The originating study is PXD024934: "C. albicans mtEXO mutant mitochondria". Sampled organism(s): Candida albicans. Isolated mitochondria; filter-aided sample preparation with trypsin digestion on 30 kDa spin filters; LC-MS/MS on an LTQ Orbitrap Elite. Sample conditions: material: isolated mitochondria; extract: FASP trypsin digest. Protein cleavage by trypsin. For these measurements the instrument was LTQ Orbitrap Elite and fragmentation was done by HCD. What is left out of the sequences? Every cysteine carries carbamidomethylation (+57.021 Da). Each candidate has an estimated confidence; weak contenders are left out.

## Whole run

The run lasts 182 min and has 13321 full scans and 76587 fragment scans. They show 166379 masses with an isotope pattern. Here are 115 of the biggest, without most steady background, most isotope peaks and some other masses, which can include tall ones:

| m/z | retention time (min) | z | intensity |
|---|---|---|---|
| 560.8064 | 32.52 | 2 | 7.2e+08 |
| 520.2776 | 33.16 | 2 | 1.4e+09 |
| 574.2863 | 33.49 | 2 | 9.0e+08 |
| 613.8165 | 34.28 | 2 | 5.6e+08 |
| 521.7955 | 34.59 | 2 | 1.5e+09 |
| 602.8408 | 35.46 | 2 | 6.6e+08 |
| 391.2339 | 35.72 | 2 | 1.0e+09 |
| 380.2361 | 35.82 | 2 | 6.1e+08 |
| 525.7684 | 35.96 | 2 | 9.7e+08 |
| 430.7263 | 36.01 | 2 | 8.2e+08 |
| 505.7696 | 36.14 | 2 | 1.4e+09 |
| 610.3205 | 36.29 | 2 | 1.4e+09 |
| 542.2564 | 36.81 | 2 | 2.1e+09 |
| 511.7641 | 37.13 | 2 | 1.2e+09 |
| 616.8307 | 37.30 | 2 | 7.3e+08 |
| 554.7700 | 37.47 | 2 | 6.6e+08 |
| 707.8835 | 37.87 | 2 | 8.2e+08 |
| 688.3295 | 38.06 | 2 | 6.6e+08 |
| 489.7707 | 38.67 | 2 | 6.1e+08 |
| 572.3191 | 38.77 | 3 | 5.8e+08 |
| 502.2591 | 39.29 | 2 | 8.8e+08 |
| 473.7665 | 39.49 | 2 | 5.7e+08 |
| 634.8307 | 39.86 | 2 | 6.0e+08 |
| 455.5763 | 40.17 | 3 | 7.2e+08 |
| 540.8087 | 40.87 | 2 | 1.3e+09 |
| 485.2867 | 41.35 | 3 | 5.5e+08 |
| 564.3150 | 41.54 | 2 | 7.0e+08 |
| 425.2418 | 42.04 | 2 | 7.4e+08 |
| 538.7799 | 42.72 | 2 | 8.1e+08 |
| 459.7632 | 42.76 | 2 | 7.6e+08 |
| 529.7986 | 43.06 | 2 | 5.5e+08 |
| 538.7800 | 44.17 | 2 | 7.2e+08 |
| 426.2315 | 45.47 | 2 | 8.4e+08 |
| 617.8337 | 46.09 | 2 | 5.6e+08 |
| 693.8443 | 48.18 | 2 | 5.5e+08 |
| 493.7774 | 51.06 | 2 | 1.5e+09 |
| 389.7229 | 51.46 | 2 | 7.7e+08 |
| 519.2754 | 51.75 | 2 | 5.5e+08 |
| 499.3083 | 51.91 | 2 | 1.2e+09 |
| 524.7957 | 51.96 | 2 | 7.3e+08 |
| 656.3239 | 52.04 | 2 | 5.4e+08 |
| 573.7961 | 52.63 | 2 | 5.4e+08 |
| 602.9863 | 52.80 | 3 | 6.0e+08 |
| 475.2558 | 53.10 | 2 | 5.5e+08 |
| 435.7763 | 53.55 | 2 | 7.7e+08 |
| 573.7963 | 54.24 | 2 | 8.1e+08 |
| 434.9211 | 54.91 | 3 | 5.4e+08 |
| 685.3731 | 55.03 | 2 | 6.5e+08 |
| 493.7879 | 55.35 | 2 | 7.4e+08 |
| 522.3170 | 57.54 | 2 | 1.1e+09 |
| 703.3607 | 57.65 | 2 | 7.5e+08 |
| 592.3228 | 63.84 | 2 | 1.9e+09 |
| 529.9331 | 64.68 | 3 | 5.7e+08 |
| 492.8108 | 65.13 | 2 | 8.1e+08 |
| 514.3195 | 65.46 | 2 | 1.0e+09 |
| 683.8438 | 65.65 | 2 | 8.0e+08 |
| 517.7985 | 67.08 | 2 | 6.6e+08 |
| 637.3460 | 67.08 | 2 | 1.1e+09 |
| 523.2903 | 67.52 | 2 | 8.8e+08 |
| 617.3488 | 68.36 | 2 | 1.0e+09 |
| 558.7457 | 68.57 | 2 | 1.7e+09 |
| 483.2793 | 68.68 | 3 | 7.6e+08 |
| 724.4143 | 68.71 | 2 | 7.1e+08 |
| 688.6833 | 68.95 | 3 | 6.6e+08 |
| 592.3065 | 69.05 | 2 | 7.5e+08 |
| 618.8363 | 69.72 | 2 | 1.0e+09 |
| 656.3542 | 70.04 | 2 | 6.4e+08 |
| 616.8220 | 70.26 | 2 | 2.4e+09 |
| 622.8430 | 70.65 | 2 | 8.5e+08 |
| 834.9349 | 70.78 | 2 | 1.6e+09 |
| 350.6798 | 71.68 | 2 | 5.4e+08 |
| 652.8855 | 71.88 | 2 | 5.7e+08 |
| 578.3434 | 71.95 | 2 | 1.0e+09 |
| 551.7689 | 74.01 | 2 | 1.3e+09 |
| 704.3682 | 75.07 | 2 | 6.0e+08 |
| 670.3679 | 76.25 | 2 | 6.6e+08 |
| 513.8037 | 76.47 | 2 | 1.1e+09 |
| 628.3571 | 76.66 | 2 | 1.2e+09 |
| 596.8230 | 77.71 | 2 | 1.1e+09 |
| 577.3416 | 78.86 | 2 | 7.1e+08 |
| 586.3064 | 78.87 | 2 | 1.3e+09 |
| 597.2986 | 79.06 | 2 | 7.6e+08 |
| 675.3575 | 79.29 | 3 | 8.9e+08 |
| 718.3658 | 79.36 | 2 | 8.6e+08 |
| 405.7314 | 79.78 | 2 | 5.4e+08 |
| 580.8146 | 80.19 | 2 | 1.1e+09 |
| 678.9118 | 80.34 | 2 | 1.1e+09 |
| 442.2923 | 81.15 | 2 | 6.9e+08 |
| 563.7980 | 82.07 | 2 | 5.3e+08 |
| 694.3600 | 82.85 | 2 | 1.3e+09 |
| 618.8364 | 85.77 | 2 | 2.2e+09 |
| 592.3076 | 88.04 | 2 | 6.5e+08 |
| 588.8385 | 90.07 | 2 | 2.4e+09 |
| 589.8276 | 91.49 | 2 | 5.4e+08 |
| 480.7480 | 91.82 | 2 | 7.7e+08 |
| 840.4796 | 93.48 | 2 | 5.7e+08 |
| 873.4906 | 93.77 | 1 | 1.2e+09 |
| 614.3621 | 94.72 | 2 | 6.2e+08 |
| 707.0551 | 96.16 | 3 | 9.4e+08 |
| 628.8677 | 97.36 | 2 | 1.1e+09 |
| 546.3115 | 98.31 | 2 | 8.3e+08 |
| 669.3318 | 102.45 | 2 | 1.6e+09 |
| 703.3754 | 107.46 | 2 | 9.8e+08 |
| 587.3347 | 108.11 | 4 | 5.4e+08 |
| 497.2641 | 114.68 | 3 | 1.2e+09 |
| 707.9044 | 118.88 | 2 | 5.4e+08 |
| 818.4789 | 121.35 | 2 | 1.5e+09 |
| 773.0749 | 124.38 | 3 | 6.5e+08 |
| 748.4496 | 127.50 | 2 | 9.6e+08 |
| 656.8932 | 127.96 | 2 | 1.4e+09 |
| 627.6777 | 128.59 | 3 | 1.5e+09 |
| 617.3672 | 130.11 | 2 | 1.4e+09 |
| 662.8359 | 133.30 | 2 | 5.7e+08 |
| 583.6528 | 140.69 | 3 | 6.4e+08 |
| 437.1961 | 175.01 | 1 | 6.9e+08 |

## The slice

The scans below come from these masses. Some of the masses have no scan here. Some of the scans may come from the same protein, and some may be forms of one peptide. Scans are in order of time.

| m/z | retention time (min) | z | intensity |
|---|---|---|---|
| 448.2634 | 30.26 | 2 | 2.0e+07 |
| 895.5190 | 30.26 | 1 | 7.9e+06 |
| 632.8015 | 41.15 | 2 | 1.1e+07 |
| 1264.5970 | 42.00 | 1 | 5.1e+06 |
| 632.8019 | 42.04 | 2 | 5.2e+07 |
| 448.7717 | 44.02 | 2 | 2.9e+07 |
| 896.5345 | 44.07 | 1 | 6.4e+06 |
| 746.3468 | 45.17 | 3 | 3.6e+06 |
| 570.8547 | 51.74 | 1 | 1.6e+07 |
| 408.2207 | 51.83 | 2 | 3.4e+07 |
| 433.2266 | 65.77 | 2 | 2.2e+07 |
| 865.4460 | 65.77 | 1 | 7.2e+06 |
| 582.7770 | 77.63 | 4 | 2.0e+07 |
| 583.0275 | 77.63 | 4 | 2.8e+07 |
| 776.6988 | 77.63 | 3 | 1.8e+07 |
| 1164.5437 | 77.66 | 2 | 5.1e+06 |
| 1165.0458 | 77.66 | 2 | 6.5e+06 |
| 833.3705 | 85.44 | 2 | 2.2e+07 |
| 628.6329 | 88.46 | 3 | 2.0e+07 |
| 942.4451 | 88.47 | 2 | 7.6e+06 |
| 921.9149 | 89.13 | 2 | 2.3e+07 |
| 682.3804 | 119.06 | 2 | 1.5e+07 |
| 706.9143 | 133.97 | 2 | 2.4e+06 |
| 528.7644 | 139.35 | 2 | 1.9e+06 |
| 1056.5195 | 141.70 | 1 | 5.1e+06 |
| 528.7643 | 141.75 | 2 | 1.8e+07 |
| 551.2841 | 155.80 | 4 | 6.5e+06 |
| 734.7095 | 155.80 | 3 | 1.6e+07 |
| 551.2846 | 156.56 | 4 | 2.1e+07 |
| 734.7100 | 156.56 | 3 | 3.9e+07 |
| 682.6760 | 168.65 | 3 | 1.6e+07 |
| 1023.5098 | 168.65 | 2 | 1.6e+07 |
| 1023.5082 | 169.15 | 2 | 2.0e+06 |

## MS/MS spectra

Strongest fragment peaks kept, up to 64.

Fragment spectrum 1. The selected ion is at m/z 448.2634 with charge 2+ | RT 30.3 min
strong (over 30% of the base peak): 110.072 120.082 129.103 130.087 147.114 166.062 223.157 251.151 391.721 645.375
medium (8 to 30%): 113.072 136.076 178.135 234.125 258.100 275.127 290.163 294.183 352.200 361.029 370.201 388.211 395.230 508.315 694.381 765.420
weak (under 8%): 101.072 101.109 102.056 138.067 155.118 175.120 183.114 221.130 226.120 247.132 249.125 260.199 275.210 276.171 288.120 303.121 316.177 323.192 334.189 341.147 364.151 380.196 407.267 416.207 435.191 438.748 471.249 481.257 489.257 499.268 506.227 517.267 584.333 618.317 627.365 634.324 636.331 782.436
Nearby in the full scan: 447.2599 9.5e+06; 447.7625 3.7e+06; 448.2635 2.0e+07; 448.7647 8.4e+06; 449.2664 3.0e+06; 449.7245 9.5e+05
Identified fragments: imm. K at 101.109; imm. H at 110.072; imm. F at 120.082; y1-H2O+ at 129.103; y1-NH3+ at 130.087; y1+ at 147.114; TF-CO internal at 221.130; a2+ at 223.157; HH-CO internal at 247.132; TF internal at 249.125; b2+ at 251.151; HH internal at 275.127; y2-H2O+ at 276.171; y2+ at 294.183; y5++ at 323.192; HLT-H2O internal at 334.189; HLT internal at 352.200; b3-H2O+ at 370.201; b3+ at 388.211; y6++ at 391.721; y3+ at 395.230; HHLT internal at 489.257; HLTF internal at 499.268; y4+ at 508.315; b5-H2O+ at 584.333; y5-H2O+ at 627.365; y5+ at 645.375; y6+ at 782.436
Best hit: IHHLTFK - secure, 99%
Source protein: Large ribosomal subunit protein mL50 (CAALFM_C112280CA, Q5A3N5)
Probably co-isolated: KAASEFIK, 2+, precursor 447.26. Ions: y2+ at 260.199; y3+ at 407.267; b6+ at 634.324; y6+ at 694.381; y7+ at 765.420

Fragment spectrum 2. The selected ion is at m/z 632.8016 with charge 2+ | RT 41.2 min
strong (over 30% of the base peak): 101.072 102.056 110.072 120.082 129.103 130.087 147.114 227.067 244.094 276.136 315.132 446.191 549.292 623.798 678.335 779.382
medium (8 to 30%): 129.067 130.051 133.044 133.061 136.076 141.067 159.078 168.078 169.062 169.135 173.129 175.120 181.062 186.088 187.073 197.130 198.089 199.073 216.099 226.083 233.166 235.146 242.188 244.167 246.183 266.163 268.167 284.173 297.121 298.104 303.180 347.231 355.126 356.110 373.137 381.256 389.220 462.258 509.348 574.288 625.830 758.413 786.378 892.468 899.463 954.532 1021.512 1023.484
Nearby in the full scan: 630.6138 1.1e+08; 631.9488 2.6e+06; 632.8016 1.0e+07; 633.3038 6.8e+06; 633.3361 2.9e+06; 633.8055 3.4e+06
Identified fragments: a1+ at 101.072; imm. E at 102.056; y1-H2O+ at 129.103; y1-NH3+ at 130.087; y1+ at 147.114; a2+ at 216.099; b2-H2O+ at 226.083; b2-NH3+ at 227.067; y2-H2O+ at 242.188; b2+ at 244.094; y3+ at 347.231; b3-H2O+ at 355.126; b3-NH3+ at 356.110; b3+ at 373.137; y4+ at 462.258; y5+ at 549.292; p-H2O++ at 623.798; y6+ at 678.335; y7+ at 779.382; y8+ at 892.468; y9+ at 1021.512
Best hit: QDELTESDSIK - secure, 99%
Source protein: Large ribosomal subunit protein mL50 (CAALFM_C112280CA, Q5A3N5)

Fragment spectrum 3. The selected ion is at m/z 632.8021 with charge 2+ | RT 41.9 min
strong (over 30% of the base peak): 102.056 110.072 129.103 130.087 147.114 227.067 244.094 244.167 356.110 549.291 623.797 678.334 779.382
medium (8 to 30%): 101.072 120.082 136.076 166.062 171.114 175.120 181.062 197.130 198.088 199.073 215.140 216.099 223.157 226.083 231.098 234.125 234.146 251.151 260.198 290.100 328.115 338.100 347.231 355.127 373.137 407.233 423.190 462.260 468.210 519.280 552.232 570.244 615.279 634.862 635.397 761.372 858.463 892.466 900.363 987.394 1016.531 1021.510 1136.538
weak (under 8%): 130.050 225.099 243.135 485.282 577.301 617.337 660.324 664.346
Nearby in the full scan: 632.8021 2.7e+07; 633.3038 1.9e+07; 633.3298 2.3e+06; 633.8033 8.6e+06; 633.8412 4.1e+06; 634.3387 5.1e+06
The same precursor as scan 2. Recurring here: scan 2's y1+, y3+, y4+, y5+, y6+, y7+, y8+ and y9+.
Identified fragments: a1+ at 101.072; imm. E at 102.056; y1-H2O+ at 129.103; y1-NH3+ at 130.087; y1+ at 147.114; LT-H2O internal at 197.130; LT internal at 215.140; a2+ at 216.099; b2-H2O+ at 226.083; b2-NH3+ at 227.067; TE internal at 231.098; EL internal at 243.135; b2+ at 244.094; y2+ at 260.198; SDS internal at 290.100; y3+ at 347.231; b3-H2O+ at 355.127; b3-NH3+ at 356.110; b3+ at 373.137; y4+ at 462.260; b4-H2O+ at 468.210; y5+ at 549.291; b5-NH3+ at 570.244; p-H2O++ at 623.797; y6-H2O+ at 660.324; y6+ at 678.334; y7-H2O+ at 761.372; y7+ at 779.382; y8+ at 892.466; b8-H2O+ at 900.363; b9-H2O+ at 987.394; y9+ at 1021.510; y10+ at 1136.538
Best hit: QDELTESDSIK - secure, 99%
Source protein: Large ribosomal subunit protein mL50 (CAALFM_C112280CA, Q5A3N5)

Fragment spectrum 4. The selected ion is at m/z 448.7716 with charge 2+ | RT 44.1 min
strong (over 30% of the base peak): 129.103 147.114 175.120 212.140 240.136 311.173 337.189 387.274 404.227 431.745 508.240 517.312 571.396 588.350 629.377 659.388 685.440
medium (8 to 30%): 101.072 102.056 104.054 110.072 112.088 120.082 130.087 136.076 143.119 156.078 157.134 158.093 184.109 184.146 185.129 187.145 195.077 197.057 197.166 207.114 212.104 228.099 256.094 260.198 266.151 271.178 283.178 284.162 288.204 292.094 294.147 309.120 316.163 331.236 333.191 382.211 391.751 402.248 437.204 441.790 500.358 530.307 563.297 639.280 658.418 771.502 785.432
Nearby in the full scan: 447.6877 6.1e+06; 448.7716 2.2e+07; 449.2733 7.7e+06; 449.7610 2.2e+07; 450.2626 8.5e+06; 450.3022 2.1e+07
Identified fragments: imm. R-NH3 at 112.088; y1-NH3+ at 158.093; y1+ at 175.120; a2+ at 184.109; b2-NH3+ at 195.077; b2+ at 212.104; y2-NH3+ at 271.178; y2+ at 288.204; b3-NH3+ at 309.120; y3+ at 387.274; y7++ at 391.751; y4+ at 500.358; y5+ at 571.396; y6+ at 685.440
Best hit: NPNAIVLR - secure, 99%
Source protein: Large ribosomal subunit protein mL50 (CAALFM_C112280CA, Q5A3N5)

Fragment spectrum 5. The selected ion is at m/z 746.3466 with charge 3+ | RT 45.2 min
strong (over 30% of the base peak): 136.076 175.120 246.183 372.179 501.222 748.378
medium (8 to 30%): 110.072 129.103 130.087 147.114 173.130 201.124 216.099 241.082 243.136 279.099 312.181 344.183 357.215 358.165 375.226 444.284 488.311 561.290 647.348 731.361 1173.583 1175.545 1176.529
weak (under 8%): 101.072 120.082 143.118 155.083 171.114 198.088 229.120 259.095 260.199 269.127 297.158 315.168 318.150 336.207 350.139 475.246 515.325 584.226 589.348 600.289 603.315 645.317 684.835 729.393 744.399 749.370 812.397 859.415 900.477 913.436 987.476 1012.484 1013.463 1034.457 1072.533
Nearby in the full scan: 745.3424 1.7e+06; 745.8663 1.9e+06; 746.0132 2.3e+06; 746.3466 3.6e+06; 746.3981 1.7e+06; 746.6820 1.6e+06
Identified fragments: imm. Q at 101.072; imm. H at 110.072; imm. Y at 136.076; y1+ at 175.120; y2+ at 312.181; y3+ at 475.246; y4+ at 603.315; y5+ at 731.361; y6+ at 859.415; y7+ at 987.476; y17++ at 1013.463
Best hit: IPGNGPSYGYDQQQQQYHR picked at isotope +1 - favoured, 65%; IPGN(deam)GPSYGYDQQQQQYHR - outside chance, 15%; something else - outside chance, 20%
Deamidation and a 13C precursor both add about 1 Da.
Source protein: DUF221-domain-containing protein (FOB64_005384, A0A8H6F2Z4), if the peptide is right

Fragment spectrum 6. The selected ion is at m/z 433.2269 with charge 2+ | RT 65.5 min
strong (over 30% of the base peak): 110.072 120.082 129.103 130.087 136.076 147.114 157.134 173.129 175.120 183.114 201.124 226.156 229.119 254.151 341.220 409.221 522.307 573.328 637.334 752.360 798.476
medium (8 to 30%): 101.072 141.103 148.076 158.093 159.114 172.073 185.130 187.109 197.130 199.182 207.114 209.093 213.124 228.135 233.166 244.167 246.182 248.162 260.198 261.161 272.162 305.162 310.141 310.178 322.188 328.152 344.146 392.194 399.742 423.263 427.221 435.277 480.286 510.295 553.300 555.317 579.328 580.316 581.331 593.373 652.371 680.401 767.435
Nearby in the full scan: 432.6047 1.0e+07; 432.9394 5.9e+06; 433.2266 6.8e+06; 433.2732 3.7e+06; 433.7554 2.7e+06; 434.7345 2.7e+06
Identified fragments: imm. F at 120.082; y1-NH3+ at 158.093; y1+ at 175.120; a2+ at 201.124; b2+ at 229.119; y2-NH3+ at 305.162; y2+ at 322.188; b3+ at 344.146; y3-NH3+ at 392.194; y3+ at 409.221; y4+ at 522.307; y5+ at 637.334; y6+ at 752.360
Best hit: LDDLSFR - secure, 99%
Source protein: Large ribosomal subunit protein mL50 (CAALFM_C112280CA, Q5A3N5)

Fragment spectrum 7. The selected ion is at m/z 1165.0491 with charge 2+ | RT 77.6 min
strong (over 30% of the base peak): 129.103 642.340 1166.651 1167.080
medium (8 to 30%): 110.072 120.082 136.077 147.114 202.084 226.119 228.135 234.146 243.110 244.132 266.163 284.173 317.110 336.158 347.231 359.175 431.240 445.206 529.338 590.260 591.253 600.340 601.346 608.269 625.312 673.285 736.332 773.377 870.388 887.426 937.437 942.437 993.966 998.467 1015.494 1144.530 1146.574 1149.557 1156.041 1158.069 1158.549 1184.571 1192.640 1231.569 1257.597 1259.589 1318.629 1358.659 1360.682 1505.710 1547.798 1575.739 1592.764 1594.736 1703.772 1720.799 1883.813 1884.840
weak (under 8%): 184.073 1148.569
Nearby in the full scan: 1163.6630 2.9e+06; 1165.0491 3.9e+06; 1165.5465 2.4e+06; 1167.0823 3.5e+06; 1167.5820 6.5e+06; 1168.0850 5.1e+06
Identified fragments: imm. H at 110.072; imm. F at 120.082; y1-H2O+ at 129.103; imm. Y at 136.077; y1+ at 147.114; b2-H2O+ at 184.073; b2+ at 202.084; QN internal at 243.110; DK internal at 244.132; y2-H2O+ at 266.163; y2+ at 284.173; b3+ at 317.110; SFT internal at 336.158; PNF internal at 359.175; y3+ at 431.240; b4+ at 445.206; b5-H2O+ at 590.260; b5-NH3+ at 591.253; b5+ at 608.269; y5-NH3+ at 625.312; y5+ at 642.340; b6+ at 736.332; y6+ at 773.377; y7-NH3+ at 870.388; y7+ at 887.426; y15++ at 942.437; y8-NH3+ at 998.467; y8+ at 1015.494; y9+ at 1144.530; p-NH3++ at 1156.041; b10+ at 1184.571; y10+ at 1257.597; y11+ at 1358.659; y12+ at 1505.710; y13-NH3+ at 1575.739; y13+ at 1592.764; y14-NH3+ at 1703.772; y14+ at 1720.799
Best hit: NSDKYQSFTIEQNMPNFHK picked at isotope +1 - secure, 99%
Source protein: Large ribosomal subunit protein mL50 (CAALFM_C112280CA, Q5A3N5)

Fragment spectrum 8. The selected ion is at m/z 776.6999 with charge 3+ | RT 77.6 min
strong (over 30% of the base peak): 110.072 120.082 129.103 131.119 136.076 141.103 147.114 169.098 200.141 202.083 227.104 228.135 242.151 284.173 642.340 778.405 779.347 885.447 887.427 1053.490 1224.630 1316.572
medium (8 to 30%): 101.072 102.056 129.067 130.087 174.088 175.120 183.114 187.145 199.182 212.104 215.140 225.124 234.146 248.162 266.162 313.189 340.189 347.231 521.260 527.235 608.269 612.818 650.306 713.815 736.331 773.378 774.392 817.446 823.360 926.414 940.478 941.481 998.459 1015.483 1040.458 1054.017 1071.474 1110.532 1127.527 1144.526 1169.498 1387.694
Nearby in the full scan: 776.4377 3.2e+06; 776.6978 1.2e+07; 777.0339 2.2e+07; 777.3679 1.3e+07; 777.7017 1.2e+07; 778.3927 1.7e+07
Identified fragments: imm. Q at 101.072; imm. E at 102.056; imm. H at 110.072; imm. F at 120.082; y1-H2O+ at 129.103; y1-NH3+ at 130.087; imm. Y at 136.076; y1+ at 147.114; a2+ at 174.088; b2+ at 202.083; y2-H2O+ at 266.162; y2+ at 284.173; b9-H2O++ at 527.235; b5+ at 608.269; y5+ at 642.340; b6+ at 736.331; y6+ at 773.378; b7+ at 823.360; y7+ at 887.427; y8-NH3+ at 998.459; y8+ at 1015.483; b9+ at 1071.474; y9+ at 1144.526
Best hit: NSDKYQSFTIEQNMPNFHK - secure, 99%
Source protein: Large ribosomal subunit protein mL50 (CAALFM_C112280CA, Q5A3N5)

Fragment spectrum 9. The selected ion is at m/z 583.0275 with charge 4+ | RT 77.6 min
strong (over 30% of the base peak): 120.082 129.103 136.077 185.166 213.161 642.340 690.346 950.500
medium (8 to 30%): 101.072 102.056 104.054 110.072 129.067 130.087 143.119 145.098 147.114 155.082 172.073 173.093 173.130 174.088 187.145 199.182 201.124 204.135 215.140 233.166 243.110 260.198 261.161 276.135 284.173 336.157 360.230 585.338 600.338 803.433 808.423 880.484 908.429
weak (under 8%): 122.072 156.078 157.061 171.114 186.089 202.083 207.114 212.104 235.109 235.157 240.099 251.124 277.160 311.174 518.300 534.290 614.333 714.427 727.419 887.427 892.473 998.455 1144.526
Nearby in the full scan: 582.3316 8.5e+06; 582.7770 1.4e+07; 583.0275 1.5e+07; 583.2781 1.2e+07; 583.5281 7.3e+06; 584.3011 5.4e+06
Identified fragments: imm. Q at 101.072; imm. E at 102.056; imm. M at 104.054; imm. H at 110.072; imm. F at 120.082; y1-H2O+ at 129.103; y1-NH3+ at 130.087; imm. Y at 136.077; y1+ at 147.114; a2+ at 174.088; b2+ at 202.083; y2+ at 284.173; SFT internal at 336.157; y5+ at 642.340; y7+ at 887.427; y8-NH3+ at 998.455; y9+ at 1144.526
Best hit: NSDKYQSFTIEQNMPNFHK picked at isotope +1 - probable, 90%
Source protein: Large ribosomal subunit protein mL50 (CAALFM_C112280CA, Q5A3N5)

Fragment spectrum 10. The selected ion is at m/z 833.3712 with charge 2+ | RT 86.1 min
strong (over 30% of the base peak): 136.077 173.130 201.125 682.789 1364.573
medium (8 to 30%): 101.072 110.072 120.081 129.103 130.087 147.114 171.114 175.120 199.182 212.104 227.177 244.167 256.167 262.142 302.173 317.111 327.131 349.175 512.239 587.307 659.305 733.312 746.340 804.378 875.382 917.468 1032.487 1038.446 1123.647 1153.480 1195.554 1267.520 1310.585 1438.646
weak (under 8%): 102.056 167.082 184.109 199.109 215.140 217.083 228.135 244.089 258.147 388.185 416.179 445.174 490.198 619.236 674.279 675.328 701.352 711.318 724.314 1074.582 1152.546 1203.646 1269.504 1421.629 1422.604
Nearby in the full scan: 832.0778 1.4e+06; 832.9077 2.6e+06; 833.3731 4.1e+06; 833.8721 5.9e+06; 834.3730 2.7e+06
Identified fragments: imm. E at 102.056; imm. F at 120.081; y1-H2O+ at 129.103; y1-NH3+ at 130.087; imm. Y at 136.077; y1+ at 147.114; TP-CO internal at 171.114; a2+ at 173.130; PN-CO internal at 184.109; TP internal at 199.109; b2+ at 201.125; PN internal at 212.104; LT internal at 215.140; ES internal at 217.083; y2+ at 262.142; b3+ at 302.173; PND internal at 327.131; y3+ at 349.175; PNDY internal at 490.198; y4+ at 512.239; PNDYE internal at 619.236; y5+ at 659.305; y11-NH3++ at 674.279; y11++ at 682.789; y12-H2O++ at 724.314; y12++ at 733.312; y6+ at 746.340; y7+ at 875.382; y8+ at 1038.446; y9+ at 1153.480; y10+ at 1267.520; y11+ at 1364.573
Best hit: SLTPNDYESFYSDK - secure, 99%
Source protein: Large ribosomal subunit protein mL50 (CAALFM_C112280CA, Q5A3N5)

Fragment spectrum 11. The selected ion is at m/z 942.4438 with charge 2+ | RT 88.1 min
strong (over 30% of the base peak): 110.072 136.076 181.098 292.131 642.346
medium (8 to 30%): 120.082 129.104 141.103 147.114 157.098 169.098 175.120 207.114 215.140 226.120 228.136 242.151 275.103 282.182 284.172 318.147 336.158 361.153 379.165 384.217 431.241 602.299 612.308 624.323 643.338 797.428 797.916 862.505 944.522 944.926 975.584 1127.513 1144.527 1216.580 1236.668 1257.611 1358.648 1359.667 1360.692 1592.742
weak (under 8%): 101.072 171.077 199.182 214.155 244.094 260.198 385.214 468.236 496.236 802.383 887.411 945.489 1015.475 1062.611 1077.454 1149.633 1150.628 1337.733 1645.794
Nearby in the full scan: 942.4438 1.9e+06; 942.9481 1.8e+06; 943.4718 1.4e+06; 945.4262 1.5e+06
Compared with scan 8, the neutral mass is about 444.20 Da lighter. The peaks in common include scan 8's y1+, y2+, y5+, y7+, y8+ and y9+. Shifted by that mass: that scan's b6+ to 292.131 (b2+ here), b7+ to 379.165 (b3+ here).
Identified fragments: imm. Q at 101.072; imm. H at 110.072; imm. F at 120.082; y1-H2O+ at 129.104; imm. Y at 136.076; y1+ at 147.114; TI internal at 215.140; b2-NH3+ at 275.103; y2+ at 284.172; b2+ at 292.131; SFT-H2O internal at 318.147; SFT internal at 336.158; b3-H2O+ at 361.153; b3+ at 379.165; y3+ at 431.241; y5+ at 642.346; y7+ at 887.411; y8+ at 1015.475; y9-NH3+ at 1127.513; y9+ at 1144.527; y10+ at 1257.611; y11+ at 1358.648; y13+ at 1592.742
Best hit: YQSFTIEQNMPNFHK - secure, 99%
Source protein: Large ribosomal subunit protein mL50 (CAALFM_C112280CA, Q5A3N5)

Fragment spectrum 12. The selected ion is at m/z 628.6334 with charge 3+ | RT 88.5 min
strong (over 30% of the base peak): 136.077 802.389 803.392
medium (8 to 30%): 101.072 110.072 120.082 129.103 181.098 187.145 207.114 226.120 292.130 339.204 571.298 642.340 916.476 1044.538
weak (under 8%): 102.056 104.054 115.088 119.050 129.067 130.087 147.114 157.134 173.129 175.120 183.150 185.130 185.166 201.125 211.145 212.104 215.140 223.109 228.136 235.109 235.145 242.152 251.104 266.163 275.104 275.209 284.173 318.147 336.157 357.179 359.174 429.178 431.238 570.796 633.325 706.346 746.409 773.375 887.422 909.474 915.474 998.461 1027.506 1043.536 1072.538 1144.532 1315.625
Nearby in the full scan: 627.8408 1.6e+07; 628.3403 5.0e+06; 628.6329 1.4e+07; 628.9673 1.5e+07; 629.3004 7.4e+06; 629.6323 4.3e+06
Same neutral mass as scan 11, in a different charge state and at about the same time. Shared peaks include that scan's b2+, y1+, y2+, y3+, y5+, y7+ and y9+.
Identified fragments: imm. Q at 101.072; imm. E at 102.056; imm. M at 104.054; imm. H at 110.072; imm. F at 120.082; y1-H2O+ at 129.103; y1-NH3+ at 130.087; imm. Y at 136.077; y1+ at 147.114; y2-H2O+ at 266.163; b2-NH3+ at 275.104; y2+ at 284.173; b2+ at 292.130; SFT-H2O internal at 318.147; SFT internal at 336.157; PNF internal at 359.174; y3+ at 431.238; y5+ at 642.340; y6+ at 773.375; y7+ at 887.422; y8-NH3+ at 998.461; y9+ at 1144.532
Best hit: YQSFTIEQNMPNFHK - secure, 99%
Source protein: Large ribosomal subunit protein mL50 (CAALFM_C112280CA, Q5A3N5)
Probably co-isolated: LPQLPQSWER, 2+, precursor 627.34. Ions: y1+ at 175.120; b2+ at 211.145; b3+ at 339.204; y6+ at 802.389; y7+ at 915.474; y8+ at 1043.536

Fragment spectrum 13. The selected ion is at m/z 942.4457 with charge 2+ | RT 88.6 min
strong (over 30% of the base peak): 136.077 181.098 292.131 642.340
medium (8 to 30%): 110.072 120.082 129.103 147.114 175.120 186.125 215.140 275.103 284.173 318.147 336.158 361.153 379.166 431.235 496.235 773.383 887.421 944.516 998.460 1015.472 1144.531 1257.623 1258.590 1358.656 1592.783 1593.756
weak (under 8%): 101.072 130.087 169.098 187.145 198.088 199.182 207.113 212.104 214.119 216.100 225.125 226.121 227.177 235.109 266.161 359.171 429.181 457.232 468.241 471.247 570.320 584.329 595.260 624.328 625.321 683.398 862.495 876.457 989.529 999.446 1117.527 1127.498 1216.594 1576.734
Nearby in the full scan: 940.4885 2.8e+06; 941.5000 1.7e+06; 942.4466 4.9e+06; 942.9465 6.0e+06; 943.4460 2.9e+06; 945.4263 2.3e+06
The same neutral mass as scan 12, at another charge and at about the same time. Shared peaks include that scan's b2+, y1+, y2+, y3+, y5+, y6+, y7+ and y9+.
Identified fragments: imm. Q at 101.072; imm. H at 110.072; imm. F at 120.082; y1-H2O+ at 129.103; y1-NH3+ at 130.087; imm. Y at 136.077; y1+ at 147.114; TI-CO internal at 187.145; QS-H2O internal at 198.088; SF-CO internal at 207.113; PN internal at 212.104; TI internal at 215.140; QS internal at 216.100; SF internal at 235.109; y2-H2O+ at 266.161; b2-NH3+ at 275.103; y2+ at 284.173; b2+ at 292.131; SFT-H2O internal at 318.147; SFT internal at 336.158; PNF internal at 359.171; b3-H2O+ at 361.153; b3+ at 379.166; y3+ at 431.235; PNFH internal at 496.235; y5-NH3+ at 625.321; y5+ at 642.340; y6+ at 773.383; y7+ at 887.421; y8-NH3+ at 998.460; y8+ at 1015.472; y9-NH3+ at 1127.498; y9+ at 1144.531; y10+ at 1257.623; y11+ at 1358.656; y13+ at 1592.783
Best hit: YQSFTIEQNMPNFHK - secure, 99%
Source protein: Large ribosomal subunit protein mL50 (CAALFM_C112280CA, Q5A3N5)

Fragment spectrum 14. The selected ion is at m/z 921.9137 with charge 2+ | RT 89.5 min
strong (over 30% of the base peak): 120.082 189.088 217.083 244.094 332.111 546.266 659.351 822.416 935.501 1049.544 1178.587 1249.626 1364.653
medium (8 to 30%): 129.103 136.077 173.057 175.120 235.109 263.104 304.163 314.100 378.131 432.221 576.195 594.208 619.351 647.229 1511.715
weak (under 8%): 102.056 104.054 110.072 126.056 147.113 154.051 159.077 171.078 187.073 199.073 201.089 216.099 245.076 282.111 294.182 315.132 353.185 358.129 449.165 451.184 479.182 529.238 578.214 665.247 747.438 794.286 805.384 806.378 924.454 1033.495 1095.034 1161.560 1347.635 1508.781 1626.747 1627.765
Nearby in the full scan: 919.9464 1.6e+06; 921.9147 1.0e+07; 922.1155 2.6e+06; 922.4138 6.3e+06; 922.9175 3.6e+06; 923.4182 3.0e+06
Identified fragments: imm. E at 102.056; imm. F at 120.082; imm. Y at 136.077; DA-CO internal at 159.077; y1+ at 175.120; DA internal at 187.073; a2+ at 189.088; b2-H2O+ at 199.073; AE internal at 201.089; EN-CO internal at 216.099; b2+ at 217.083; DF-CO internal at 235.109; EN internal at 244.094; ED internal at 245.076; DF internal at 263.104; y2+ at 304.163; b3-H2O+ at 314.100; AEN internal at 315.132; b3+ at 332.111; DFD internal at 378.131; y3+ at 432.221; a4+ at 451.184; b4+ at 479.182; y4-NH3+ at 529.238; y4+ at 546.266; b5-H2O+ at 576.195; b5+ at 594.208; b6-H2O+ at 647.229; y5+ at 659.351; b6+ at 665.247; b7+ at 794.286; y6-NH3+ at 805.384; y6+ at 822.416; y7+ at 935.501; y8+ at 1049.544; y9-NH3+ at 1161.560; y9+ at 1178.587; y10+ at 1249.626; y11-NH3+ at 1347.635; y11+ at 1364.653; y12+ at 1511.715; y13+ at 1626.747
Best hit: SEDFDAENIYLNQER - secure, 99%
Source protein: Large ribosomal subunit protein mL50 (CAALFM_C112280CA, Q5A3N5)

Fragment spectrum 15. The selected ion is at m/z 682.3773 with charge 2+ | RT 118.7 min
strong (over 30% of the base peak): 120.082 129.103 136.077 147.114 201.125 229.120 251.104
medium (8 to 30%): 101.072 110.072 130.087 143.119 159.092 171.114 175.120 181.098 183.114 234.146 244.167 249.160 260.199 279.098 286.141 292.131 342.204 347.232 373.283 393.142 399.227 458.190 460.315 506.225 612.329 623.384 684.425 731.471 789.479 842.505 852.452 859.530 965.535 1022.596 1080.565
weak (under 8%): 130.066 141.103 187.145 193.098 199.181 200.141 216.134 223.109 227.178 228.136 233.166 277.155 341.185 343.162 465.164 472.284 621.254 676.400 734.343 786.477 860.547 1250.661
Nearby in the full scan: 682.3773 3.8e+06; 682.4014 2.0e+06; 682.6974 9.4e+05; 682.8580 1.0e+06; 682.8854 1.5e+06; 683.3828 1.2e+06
Identified fragments: y1-H2O+ at 129.103; y1-NH3+ at 130.087; imm. Y at 136.077; a2+ at 143.119; y1+ at 147.114; b2+ at 171.114; y2-H2O+ at 216.134; y2+ at 234.146; GID internal at 286.141; DIN internal at 343.162; y3+ at 347.232; NDY internal at 393.142; b4+ at 399.227; DIND internal at 458.190; y4+ at 460.315; INDY internal at 506.225; y5+ at 623.384; y7+ at 852.452; y8+ at 965.535; y9+ at 1080.565; y11+ at 1250.661
Best hit: LGIDINDYIISK - secure, 99%
Source protein: Large ribosomal subunit protein mL50 (CAALFM_C112280CA, Q5A3N5)
Probably co-isolated: DLLYQGSTILLK, 2+, precursor 682.40. Ions: b2+ at 229.120; y2+ at 260.199; b3+ at 342.204; y3+ at 373.283; y7+ at 731.471; y8+ at 859.530; y9+ at 1022.596

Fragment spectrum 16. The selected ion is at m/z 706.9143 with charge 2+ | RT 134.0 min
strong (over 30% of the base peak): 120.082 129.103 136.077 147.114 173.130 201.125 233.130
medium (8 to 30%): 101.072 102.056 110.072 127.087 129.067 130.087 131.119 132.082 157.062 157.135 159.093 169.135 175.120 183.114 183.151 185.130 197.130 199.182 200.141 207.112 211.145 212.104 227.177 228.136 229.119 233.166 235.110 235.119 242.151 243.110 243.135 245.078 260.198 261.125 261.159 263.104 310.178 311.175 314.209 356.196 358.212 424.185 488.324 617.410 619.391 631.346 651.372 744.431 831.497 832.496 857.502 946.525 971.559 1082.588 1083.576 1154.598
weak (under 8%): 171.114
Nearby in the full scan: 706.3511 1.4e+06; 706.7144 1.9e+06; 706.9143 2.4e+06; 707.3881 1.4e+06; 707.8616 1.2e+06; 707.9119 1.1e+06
Identified fragments: imm. Q at 101.072; imm. E at 102.056; y1-H2O+ at 129.103; y1-NH3+ at 130.087; y1+ at 147.114; a2+ at 173.130; b2-H2O+ at 183.114; b2+ at 201.125; y2+ at 260.198; b3+ at 314.209; LQN internal at 356.196; y5+ at 631.346; y6+ at 744.431; y8+ at 971.559; y9-NH3+ at 1082.588
Best hit: SILQNIINQELK - secure, 99%
Source protein: Large ribosomal subunit protein mL50 (CAALFM_C112280CA, Q5A3N5)

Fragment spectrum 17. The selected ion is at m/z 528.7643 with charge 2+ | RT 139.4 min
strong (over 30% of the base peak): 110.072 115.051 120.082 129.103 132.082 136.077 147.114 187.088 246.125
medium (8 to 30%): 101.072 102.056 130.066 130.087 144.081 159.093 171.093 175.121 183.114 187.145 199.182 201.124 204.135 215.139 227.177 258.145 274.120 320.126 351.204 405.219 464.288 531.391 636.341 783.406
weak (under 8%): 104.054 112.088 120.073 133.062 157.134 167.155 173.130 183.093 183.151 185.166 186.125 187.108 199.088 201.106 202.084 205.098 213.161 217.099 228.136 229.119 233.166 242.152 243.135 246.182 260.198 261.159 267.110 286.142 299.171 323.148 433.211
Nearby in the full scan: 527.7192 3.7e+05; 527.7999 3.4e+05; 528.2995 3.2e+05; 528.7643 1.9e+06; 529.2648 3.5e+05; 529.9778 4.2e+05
Identified fragments: imm. F at 120.082; y1-H2O+ at 129.103; y1-NH3+ at 130.087; y1+ at 147.114; imm. W at 159.093; y2-H2O+ at 186.125; y2-NH3+ at 187.108; y2+ at 204.135; a2+ at 246.125; b2+ at 274.120; GDI internal at 286.142; FGD internal at 320.126; y3+ at 351.204; FGDI internal at 433.211; y4+ at 464.288; y6+ at 636.341; y7+ at 783.406
Best hit: SWFGDIFGK - secure, 99%
Source protein: Large ribosomal subunit protein mL50 (CAALFM_C112280CA, Q5A3N5)

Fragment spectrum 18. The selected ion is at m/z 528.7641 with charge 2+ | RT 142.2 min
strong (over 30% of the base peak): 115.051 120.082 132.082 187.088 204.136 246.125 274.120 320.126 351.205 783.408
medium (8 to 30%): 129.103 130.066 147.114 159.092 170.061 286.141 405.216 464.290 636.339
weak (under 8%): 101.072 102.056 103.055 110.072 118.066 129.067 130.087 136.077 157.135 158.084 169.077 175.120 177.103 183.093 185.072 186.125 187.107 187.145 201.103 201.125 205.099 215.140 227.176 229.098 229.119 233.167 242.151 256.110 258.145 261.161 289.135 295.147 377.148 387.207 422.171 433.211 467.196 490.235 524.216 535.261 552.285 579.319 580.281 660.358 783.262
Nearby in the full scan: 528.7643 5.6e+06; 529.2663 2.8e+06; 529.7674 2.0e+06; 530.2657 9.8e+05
The same precursor as scan 17, but 3 min later. Shared peaks include scan 17's b2+, y1+, y2+, y3+, y4+, y6+ and y7+.
Identified fragments: imm. F at 120.082; y1-H2O+ at 129.103; y1-NH3+ at 130.087; y1+ at 147.114; imm. W at 159.092; FG-CO internal at 177.103; y2-H2O+ at 186.125; y2-NH3+ at 187.107; DI-CO internal at 201.125; y2+ at 204.136; FG internal at 205.099; DI internal at 229.119; IF-CO internal at 233.167; a2+ at 246.125; b2-H2O+ at 256.110; IF internal at 261.161; b2+ at 274.120; GDI internal at 286.141; FGD internal at 320.126; y3+ at 351.205; FGDI internal at 433.211; y4+ at 464.290; y5+ at 579.319; y6+ at 636.339; y7+ at 783.408
Best hit: SWFGDIFGK - secure, 99%
Source protein: Large ribosomal subunit protein mL50 (CAALFM_C112280CA, Q5A3N5)

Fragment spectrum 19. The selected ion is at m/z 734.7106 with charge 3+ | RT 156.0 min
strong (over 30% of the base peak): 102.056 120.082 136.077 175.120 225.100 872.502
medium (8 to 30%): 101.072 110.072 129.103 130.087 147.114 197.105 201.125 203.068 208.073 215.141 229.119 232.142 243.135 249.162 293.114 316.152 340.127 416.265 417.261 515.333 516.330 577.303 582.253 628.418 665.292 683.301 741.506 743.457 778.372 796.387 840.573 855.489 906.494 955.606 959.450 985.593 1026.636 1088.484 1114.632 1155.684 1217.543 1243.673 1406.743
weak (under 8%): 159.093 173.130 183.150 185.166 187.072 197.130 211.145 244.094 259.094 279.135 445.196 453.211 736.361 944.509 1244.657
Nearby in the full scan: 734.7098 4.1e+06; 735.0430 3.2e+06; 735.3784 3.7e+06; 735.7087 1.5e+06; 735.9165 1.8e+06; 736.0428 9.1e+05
Identified fragments: imm. E at 102.056; imm. H at 110.072; imm. Y at 136.077; y1+ at 175.120; a2+ at 197.105; TL-H2O internal at 197.130; DL-CO internal at 201.125; TL internal at 215.141; b2+ at 225.100; DL internal at 229.119; LE internal at 243.135; EN internal at 244.094; EE internal at 259.094; YE internal at 293.114; b3+ at 340.127; y3+ at 417.261; b4+ at 453.211; y4+ at 516.330; b5+ at 582.253; b6-H2O+ at 665.292; b6+ at 683.301; y6+ at 743.457; b7-H2O+ at 778.372; b7+ at 796.387; y7+ at 872.502; b8+ at 959.450; y8+ at 985.593; b9+ at 1088.484; y9+ at 1114.632; b10+ at 1217.543; y10+ at 1243.673; y11+ at 1406.743
Best hit: SHDLETLYEEIENLVNKR - secure, 99%
Source protein: Large ribosomal subunit protein mL50 (CAALFM_C112280CA, Q5A3N5)

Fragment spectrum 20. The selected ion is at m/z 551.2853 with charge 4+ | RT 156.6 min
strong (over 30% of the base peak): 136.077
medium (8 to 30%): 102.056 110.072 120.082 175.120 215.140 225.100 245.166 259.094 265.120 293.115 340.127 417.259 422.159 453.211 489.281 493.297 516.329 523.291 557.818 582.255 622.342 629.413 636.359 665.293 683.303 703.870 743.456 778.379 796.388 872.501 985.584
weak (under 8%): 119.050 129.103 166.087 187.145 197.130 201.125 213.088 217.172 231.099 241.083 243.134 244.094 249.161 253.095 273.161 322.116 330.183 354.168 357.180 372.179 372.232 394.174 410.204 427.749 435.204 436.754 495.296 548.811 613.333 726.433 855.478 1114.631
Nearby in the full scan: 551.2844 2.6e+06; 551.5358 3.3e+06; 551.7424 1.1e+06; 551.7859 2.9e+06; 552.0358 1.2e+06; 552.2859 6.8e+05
The same neutral mass as scan 19, at another charge. Shared peaks include that scan's b7+, y1+, y3+, y4+, y6+, y7+, y8+ and y9+.
Identified fragments: imm. E at 102.056; imm. H at 110.072; imm. Y at 136.077; y1+ at 175.120; TL-CO internal at 187.145; TL-H2O internal at 197.130; ET-H2O internal at 213.088; TL internal at 215.140; b2+ at 225.100; ET internal at 231.099; EE-H2O internal at 241.083; LE internal at 243.134; EN internal at 244.094; HD internal at 253.095; EE internal at 259.094; YE-CO internal at 265.120; YE internal at 293.115; b3-H2O+ at 322.116; b3+ at 340.127; EEI-H2O internal at 354.168; IEN internal at 357.180; EEI internal at 372.179; y6++ at 372.232; y3+ at 417.259; YEE internal at 422.159; y7-H2O++ at 427.749; b4-H2O+ at 435.204; y7++ at 436.754; b4+ at 453.211; y8++ at 493.297; y4+ at 516.329; y9-H2O++ at 548.811; y9++ at 557.818; b5+ at 582.255; y10-H2O++ at 613.333; y10++ at 622.342; y5+ at 629.413; b6-H2O+ at 665.293; b6+ at 683.303; y11++ at 703.870; y6-NH3+ at 726.433; y6+ at 743.456; b7-H2O+ at 778.379; b7+ at 796.388; y7-NH3+ at 855.478; y7+ at 872.501; y8+ at 985.584; y9+ at 1114.631
Best hit: SHDLETLYEEIENLVNKR - secure, 99%
Source protein: Large ribosomal subunit protein mL50 (CAALFM_C112280CA, Q5A3N5)

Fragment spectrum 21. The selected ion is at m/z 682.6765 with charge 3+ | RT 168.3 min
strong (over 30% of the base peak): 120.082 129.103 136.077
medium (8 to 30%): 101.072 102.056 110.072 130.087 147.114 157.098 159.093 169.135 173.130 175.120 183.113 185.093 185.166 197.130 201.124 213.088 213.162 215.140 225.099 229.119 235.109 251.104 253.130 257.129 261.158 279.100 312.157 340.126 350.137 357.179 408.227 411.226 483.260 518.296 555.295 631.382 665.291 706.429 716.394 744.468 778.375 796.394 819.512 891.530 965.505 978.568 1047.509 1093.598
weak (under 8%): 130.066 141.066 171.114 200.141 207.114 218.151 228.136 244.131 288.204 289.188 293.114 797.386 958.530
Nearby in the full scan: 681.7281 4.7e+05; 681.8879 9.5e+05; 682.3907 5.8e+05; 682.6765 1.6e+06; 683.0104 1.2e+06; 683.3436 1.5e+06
Against scan 19, the neutral mass is about 156.10 Da lighter. The peaks in common include that scan's b2+, b3+ and b7+. Moved by the same mass: scan 19's y3+ to 261.158 (y2+ here), y7+ to 716.394 (y6+ here), y9+ to 958.530 (y8+ here).
Identified fragments: imm. E at 102.056; imm. H at 110.072; y1-H2O+ at 129.103; y1-NH3+ at 130.087; imm. Y at 136.077; y1+ at 147.114; b2+ at 225.099; y2-NH3+ at 244.131; y2+ at 261.158; b3+ at 340.126; IEN internal at 357.179; b6-H2O+ at 665.291; y6+ at 716.394; b7-H2O+ at 778.375; b7+ at 796.394; y8+ at 958.530
Best hit: SHDLETLYEEIENLVNK - probable, 90%
Source protein: Large ribosomal subunit protein mL50 (CAALFM_C112280CA, Q5A3N5)

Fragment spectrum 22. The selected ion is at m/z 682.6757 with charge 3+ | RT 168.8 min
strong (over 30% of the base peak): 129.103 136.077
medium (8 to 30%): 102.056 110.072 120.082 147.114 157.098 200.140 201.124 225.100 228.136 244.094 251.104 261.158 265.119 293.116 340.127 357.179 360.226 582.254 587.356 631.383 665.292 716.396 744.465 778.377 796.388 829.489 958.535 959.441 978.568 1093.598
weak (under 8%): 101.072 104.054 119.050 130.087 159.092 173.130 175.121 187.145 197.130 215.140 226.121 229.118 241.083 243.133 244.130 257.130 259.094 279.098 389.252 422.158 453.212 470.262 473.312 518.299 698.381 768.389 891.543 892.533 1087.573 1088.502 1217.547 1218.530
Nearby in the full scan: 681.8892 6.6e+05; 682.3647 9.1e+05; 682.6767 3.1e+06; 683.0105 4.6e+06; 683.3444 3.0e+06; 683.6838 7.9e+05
Same precursor as scan 21. The peaks in common include scan 21's b2+, b3+, b7+, y1+, y2+, y6+ and y8+.
Identified fragments: imm. E at 102.056; imm. H at 110.072; y1-H2O+ at 129.103; y1-NH3+ at 130.087; imm. Y at 136.077; y1+ at 147.114; TL-CO internal at 187.145; TL-H2O internal at 197.130; NL-CO internal at 200.140; DL-CO internal at 201.124; TL internal at 215.140; b2+ at 225.100; NL internal at 228.136; DL internal at 229.118; EE-H2O internal at 241.083; LE internal at 243.133; EN internal at 244.094; y2-NH3+ at 244.130; EE internal at 259.094; y2+ at 261.158; YE-CO internal at 265.119; YE internal at 293.116; b3+ at 340.127; IEN internal at 357.179; y3+ at 360.226; YEE internal at 422.158; b4+ at 453.212; IENL internal at 470.262; y4+ at 473.312; b5+ at 582.254; y5+ at 587.356; b6-H2O+ at 665.292; y6-H2O+ at 698.381; y6+ at 716.396; a7+ at 768.389; b7-H2O+ at 778.377; b7+ at 796.388; y7+ at 829.489; y8+ at 958.535; b8+ at 959.441; y9+ at 1087.573; b9+ at 1088.502; b10+ at 1217.547
Best hit: SHDLETLYEEIENLVNK - secure, 99%
Source protein: Large ribosomal subunit protein mL50 (CAALFM_C112280CA, Q5A3N5)

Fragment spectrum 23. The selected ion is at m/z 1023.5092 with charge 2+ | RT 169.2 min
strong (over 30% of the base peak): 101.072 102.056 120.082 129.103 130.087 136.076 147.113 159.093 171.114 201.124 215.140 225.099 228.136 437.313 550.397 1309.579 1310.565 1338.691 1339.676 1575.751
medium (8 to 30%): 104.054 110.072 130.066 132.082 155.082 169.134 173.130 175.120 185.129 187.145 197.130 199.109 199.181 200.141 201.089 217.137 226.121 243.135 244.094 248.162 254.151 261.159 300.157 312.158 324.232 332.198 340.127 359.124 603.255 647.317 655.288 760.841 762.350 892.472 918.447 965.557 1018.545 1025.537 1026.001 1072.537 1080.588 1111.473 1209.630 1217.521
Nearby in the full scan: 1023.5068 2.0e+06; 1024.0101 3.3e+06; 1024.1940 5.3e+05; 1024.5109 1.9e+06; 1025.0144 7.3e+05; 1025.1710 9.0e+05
Same neutral mass as scan 22, at another charge and at about the same time. Recurring here: scan 22's b2+, b3+, y1+ and y2+.
Identified fragments: imm. E at 102.056; imm. H at 110.072; y1-H2O+ at 129.103; y1-NH3+ at 130.087; imm. Y at 136.076; y1+ at 147.113; b2+ at 225.099; y2+ at 261.159; b3+ at 340.127
Best hit: SHDLETLYEEIENLVNK - probable, 90%
Source protein: Large ribosomal subunit protein mL50 (CAALFM_C112280CA, Q5A3N5)

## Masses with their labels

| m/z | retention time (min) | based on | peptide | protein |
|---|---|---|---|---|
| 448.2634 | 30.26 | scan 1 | IHHLTFK | Large ribosomal subunit protein mL50 (Q5A3N5) |
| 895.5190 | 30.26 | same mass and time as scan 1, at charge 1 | IHHLTFK | Large ribosomal subunit protein mL50 (Q5A3N5) |
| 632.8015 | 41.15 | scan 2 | QDELTESDSIK | Large ribosomal subunit protein mL50 (Q5A3N5) |
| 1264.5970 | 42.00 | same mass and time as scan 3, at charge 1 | QDELTESDSIK | Large ribosomal subunit protein mL50 (Q5A3N5) |
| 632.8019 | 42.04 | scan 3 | QDELTESDSIK | Large ribosomal subunit protein mL50 (Q5A3N5) |
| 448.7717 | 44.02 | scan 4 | NPNAIVLR | Large ribosomal subunit protein mL50 (Q5A3N5) |
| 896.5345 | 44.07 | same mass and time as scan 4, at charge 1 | NPNAIVLR | Large ribosomal subunit protein mL50 (Q5A3N5) |
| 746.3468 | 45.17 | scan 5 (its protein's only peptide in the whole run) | IPGNGPSYGYDQQQQQYHR picked at isotope +1 (uncertain) | DUF221-domain-containing protein (A0A8H6F2Z4), if the peptide is right (rests on one peptide) |
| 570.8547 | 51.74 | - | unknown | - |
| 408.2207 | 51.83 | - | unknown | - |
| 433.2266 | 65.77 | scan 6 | LDDLSFR | Large ribosomal subunit protein mL50 (Q5A3N5) |
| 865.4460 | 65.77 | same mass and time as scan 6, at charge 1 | LDDLSFR | Large ribosomal subunit protein mL50 (Q5A3N5) |
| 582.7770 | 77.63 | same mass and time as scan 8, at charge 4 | NSDKYQSFTIEQNMPNFHK | Large ribosomal subunit protein mL50 (Q5A3N5) |
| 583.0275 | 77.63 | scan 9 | NSDKYQSFTIEQNMPNFHK picked at isotope +1 | Large ribosomal subunit protein mL50 (Q5A3N5) |
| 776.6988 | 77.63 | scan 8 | NSDKYQSFTIEQNMPNFHK | Large ribosomal subunit protein mL50 (Q5A3N5) |
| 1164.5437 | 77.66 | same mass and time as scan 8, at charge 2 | NSDKYQSFTIEQNMPNFHK | Large ribosomal subunit protein mL50 (Q5A3N5) |
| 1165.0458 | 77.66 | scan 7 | NSDKYQSFTIEQNMPNFHK picked at isotope +1 | Large ribosomal subunit protein mL50 (Q5A3N5) |
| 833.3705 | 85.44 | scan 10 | SLTPNDYESFYSDK | Large ribosomal subunit protein mL50 (Q5A3N5) |
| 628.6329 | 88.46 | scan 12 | YQSFTIEQNMPNFHK | Large ribosomal subunit protein mL50 (Q5A3N5) |
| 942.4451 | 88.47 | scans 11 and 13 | YQSFTIEQNMPNFHK | Large ribosomal subunit protein mL50 (Q5A3N5) |
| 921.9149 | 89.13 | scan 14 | SEDFDAENIYLNQER | Large ribosomal subunit protein mL50 (Q5A3N5) |
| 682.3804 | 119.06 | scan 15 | LGIDINDYIISK | Large ribosomal subunit protein mL50 (Q5A3N5) |
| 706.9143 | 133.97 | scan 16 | SILQNIINQELK | Large ribosomal subunit protein mL50 (Q5A3N5) |
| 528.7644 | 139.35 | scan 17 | SWFGDIFGK | Large ribosomal subunit protein mL50 (Q5A3N5) |
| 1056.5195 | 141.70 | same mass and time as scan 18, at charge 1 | SWFGDIFGK | Large ribosomal subunit protein mL50 (Q5A3N5) |
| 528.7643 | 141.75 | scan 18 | SWFGDIFGK | Large ribosomal subunit protein mL50 (Q5A3N5) |
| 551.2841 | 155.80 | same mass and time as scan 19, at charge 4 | SHDLETLYEEIENLVNKR | Large ribosomal subunit protein mL50 (Q5A3N5) |
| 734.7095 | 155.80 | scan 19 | SHDLETLYEEIENLVNKR | Large ribosomal subunit protein mL50 (Q5A3N5) |
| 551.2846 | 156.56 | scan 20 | SHDLETLYEEIENLVNKR | Large ribosomal subunit protein mL50 (Q5A3N5) |
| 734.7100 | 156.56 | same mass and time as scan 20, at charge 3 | SHDLETLYEEIENLVNKR | Large ribosomal subunit protein mL50 (Q5A3N5) |
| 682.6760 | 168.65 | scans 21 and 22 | SHDLETLYEEIENLVNK | Large ribosomal subunit protein mL50 (Q5A3N5) |
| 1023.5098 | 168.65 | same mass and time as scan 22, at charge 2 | SHDLETLYEEIENLVNK | Large ribosomal subunit protein mL50 (Q5A3N5) |
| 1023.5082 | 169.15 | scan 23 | SHDLETLYEEIENLVNK | Large ribosomal subunit protein mL50 (Q5A3N5) |

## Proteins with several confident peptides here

- Scans 1, 2, 3, 4, 6, 7, 8, 9, 10, 11, 12, 13, 14, 15, 16, 17, 18, 19, 20, 21, 22 and 23: 13 peptides of Large ribosomal subunit protein mL50 (CAALFM_C112280CA, Q5A3N5). These scans cover residues 20-28, 46-82, 91-116, 135-141, 152-181 and 187-209 of its 232 residues.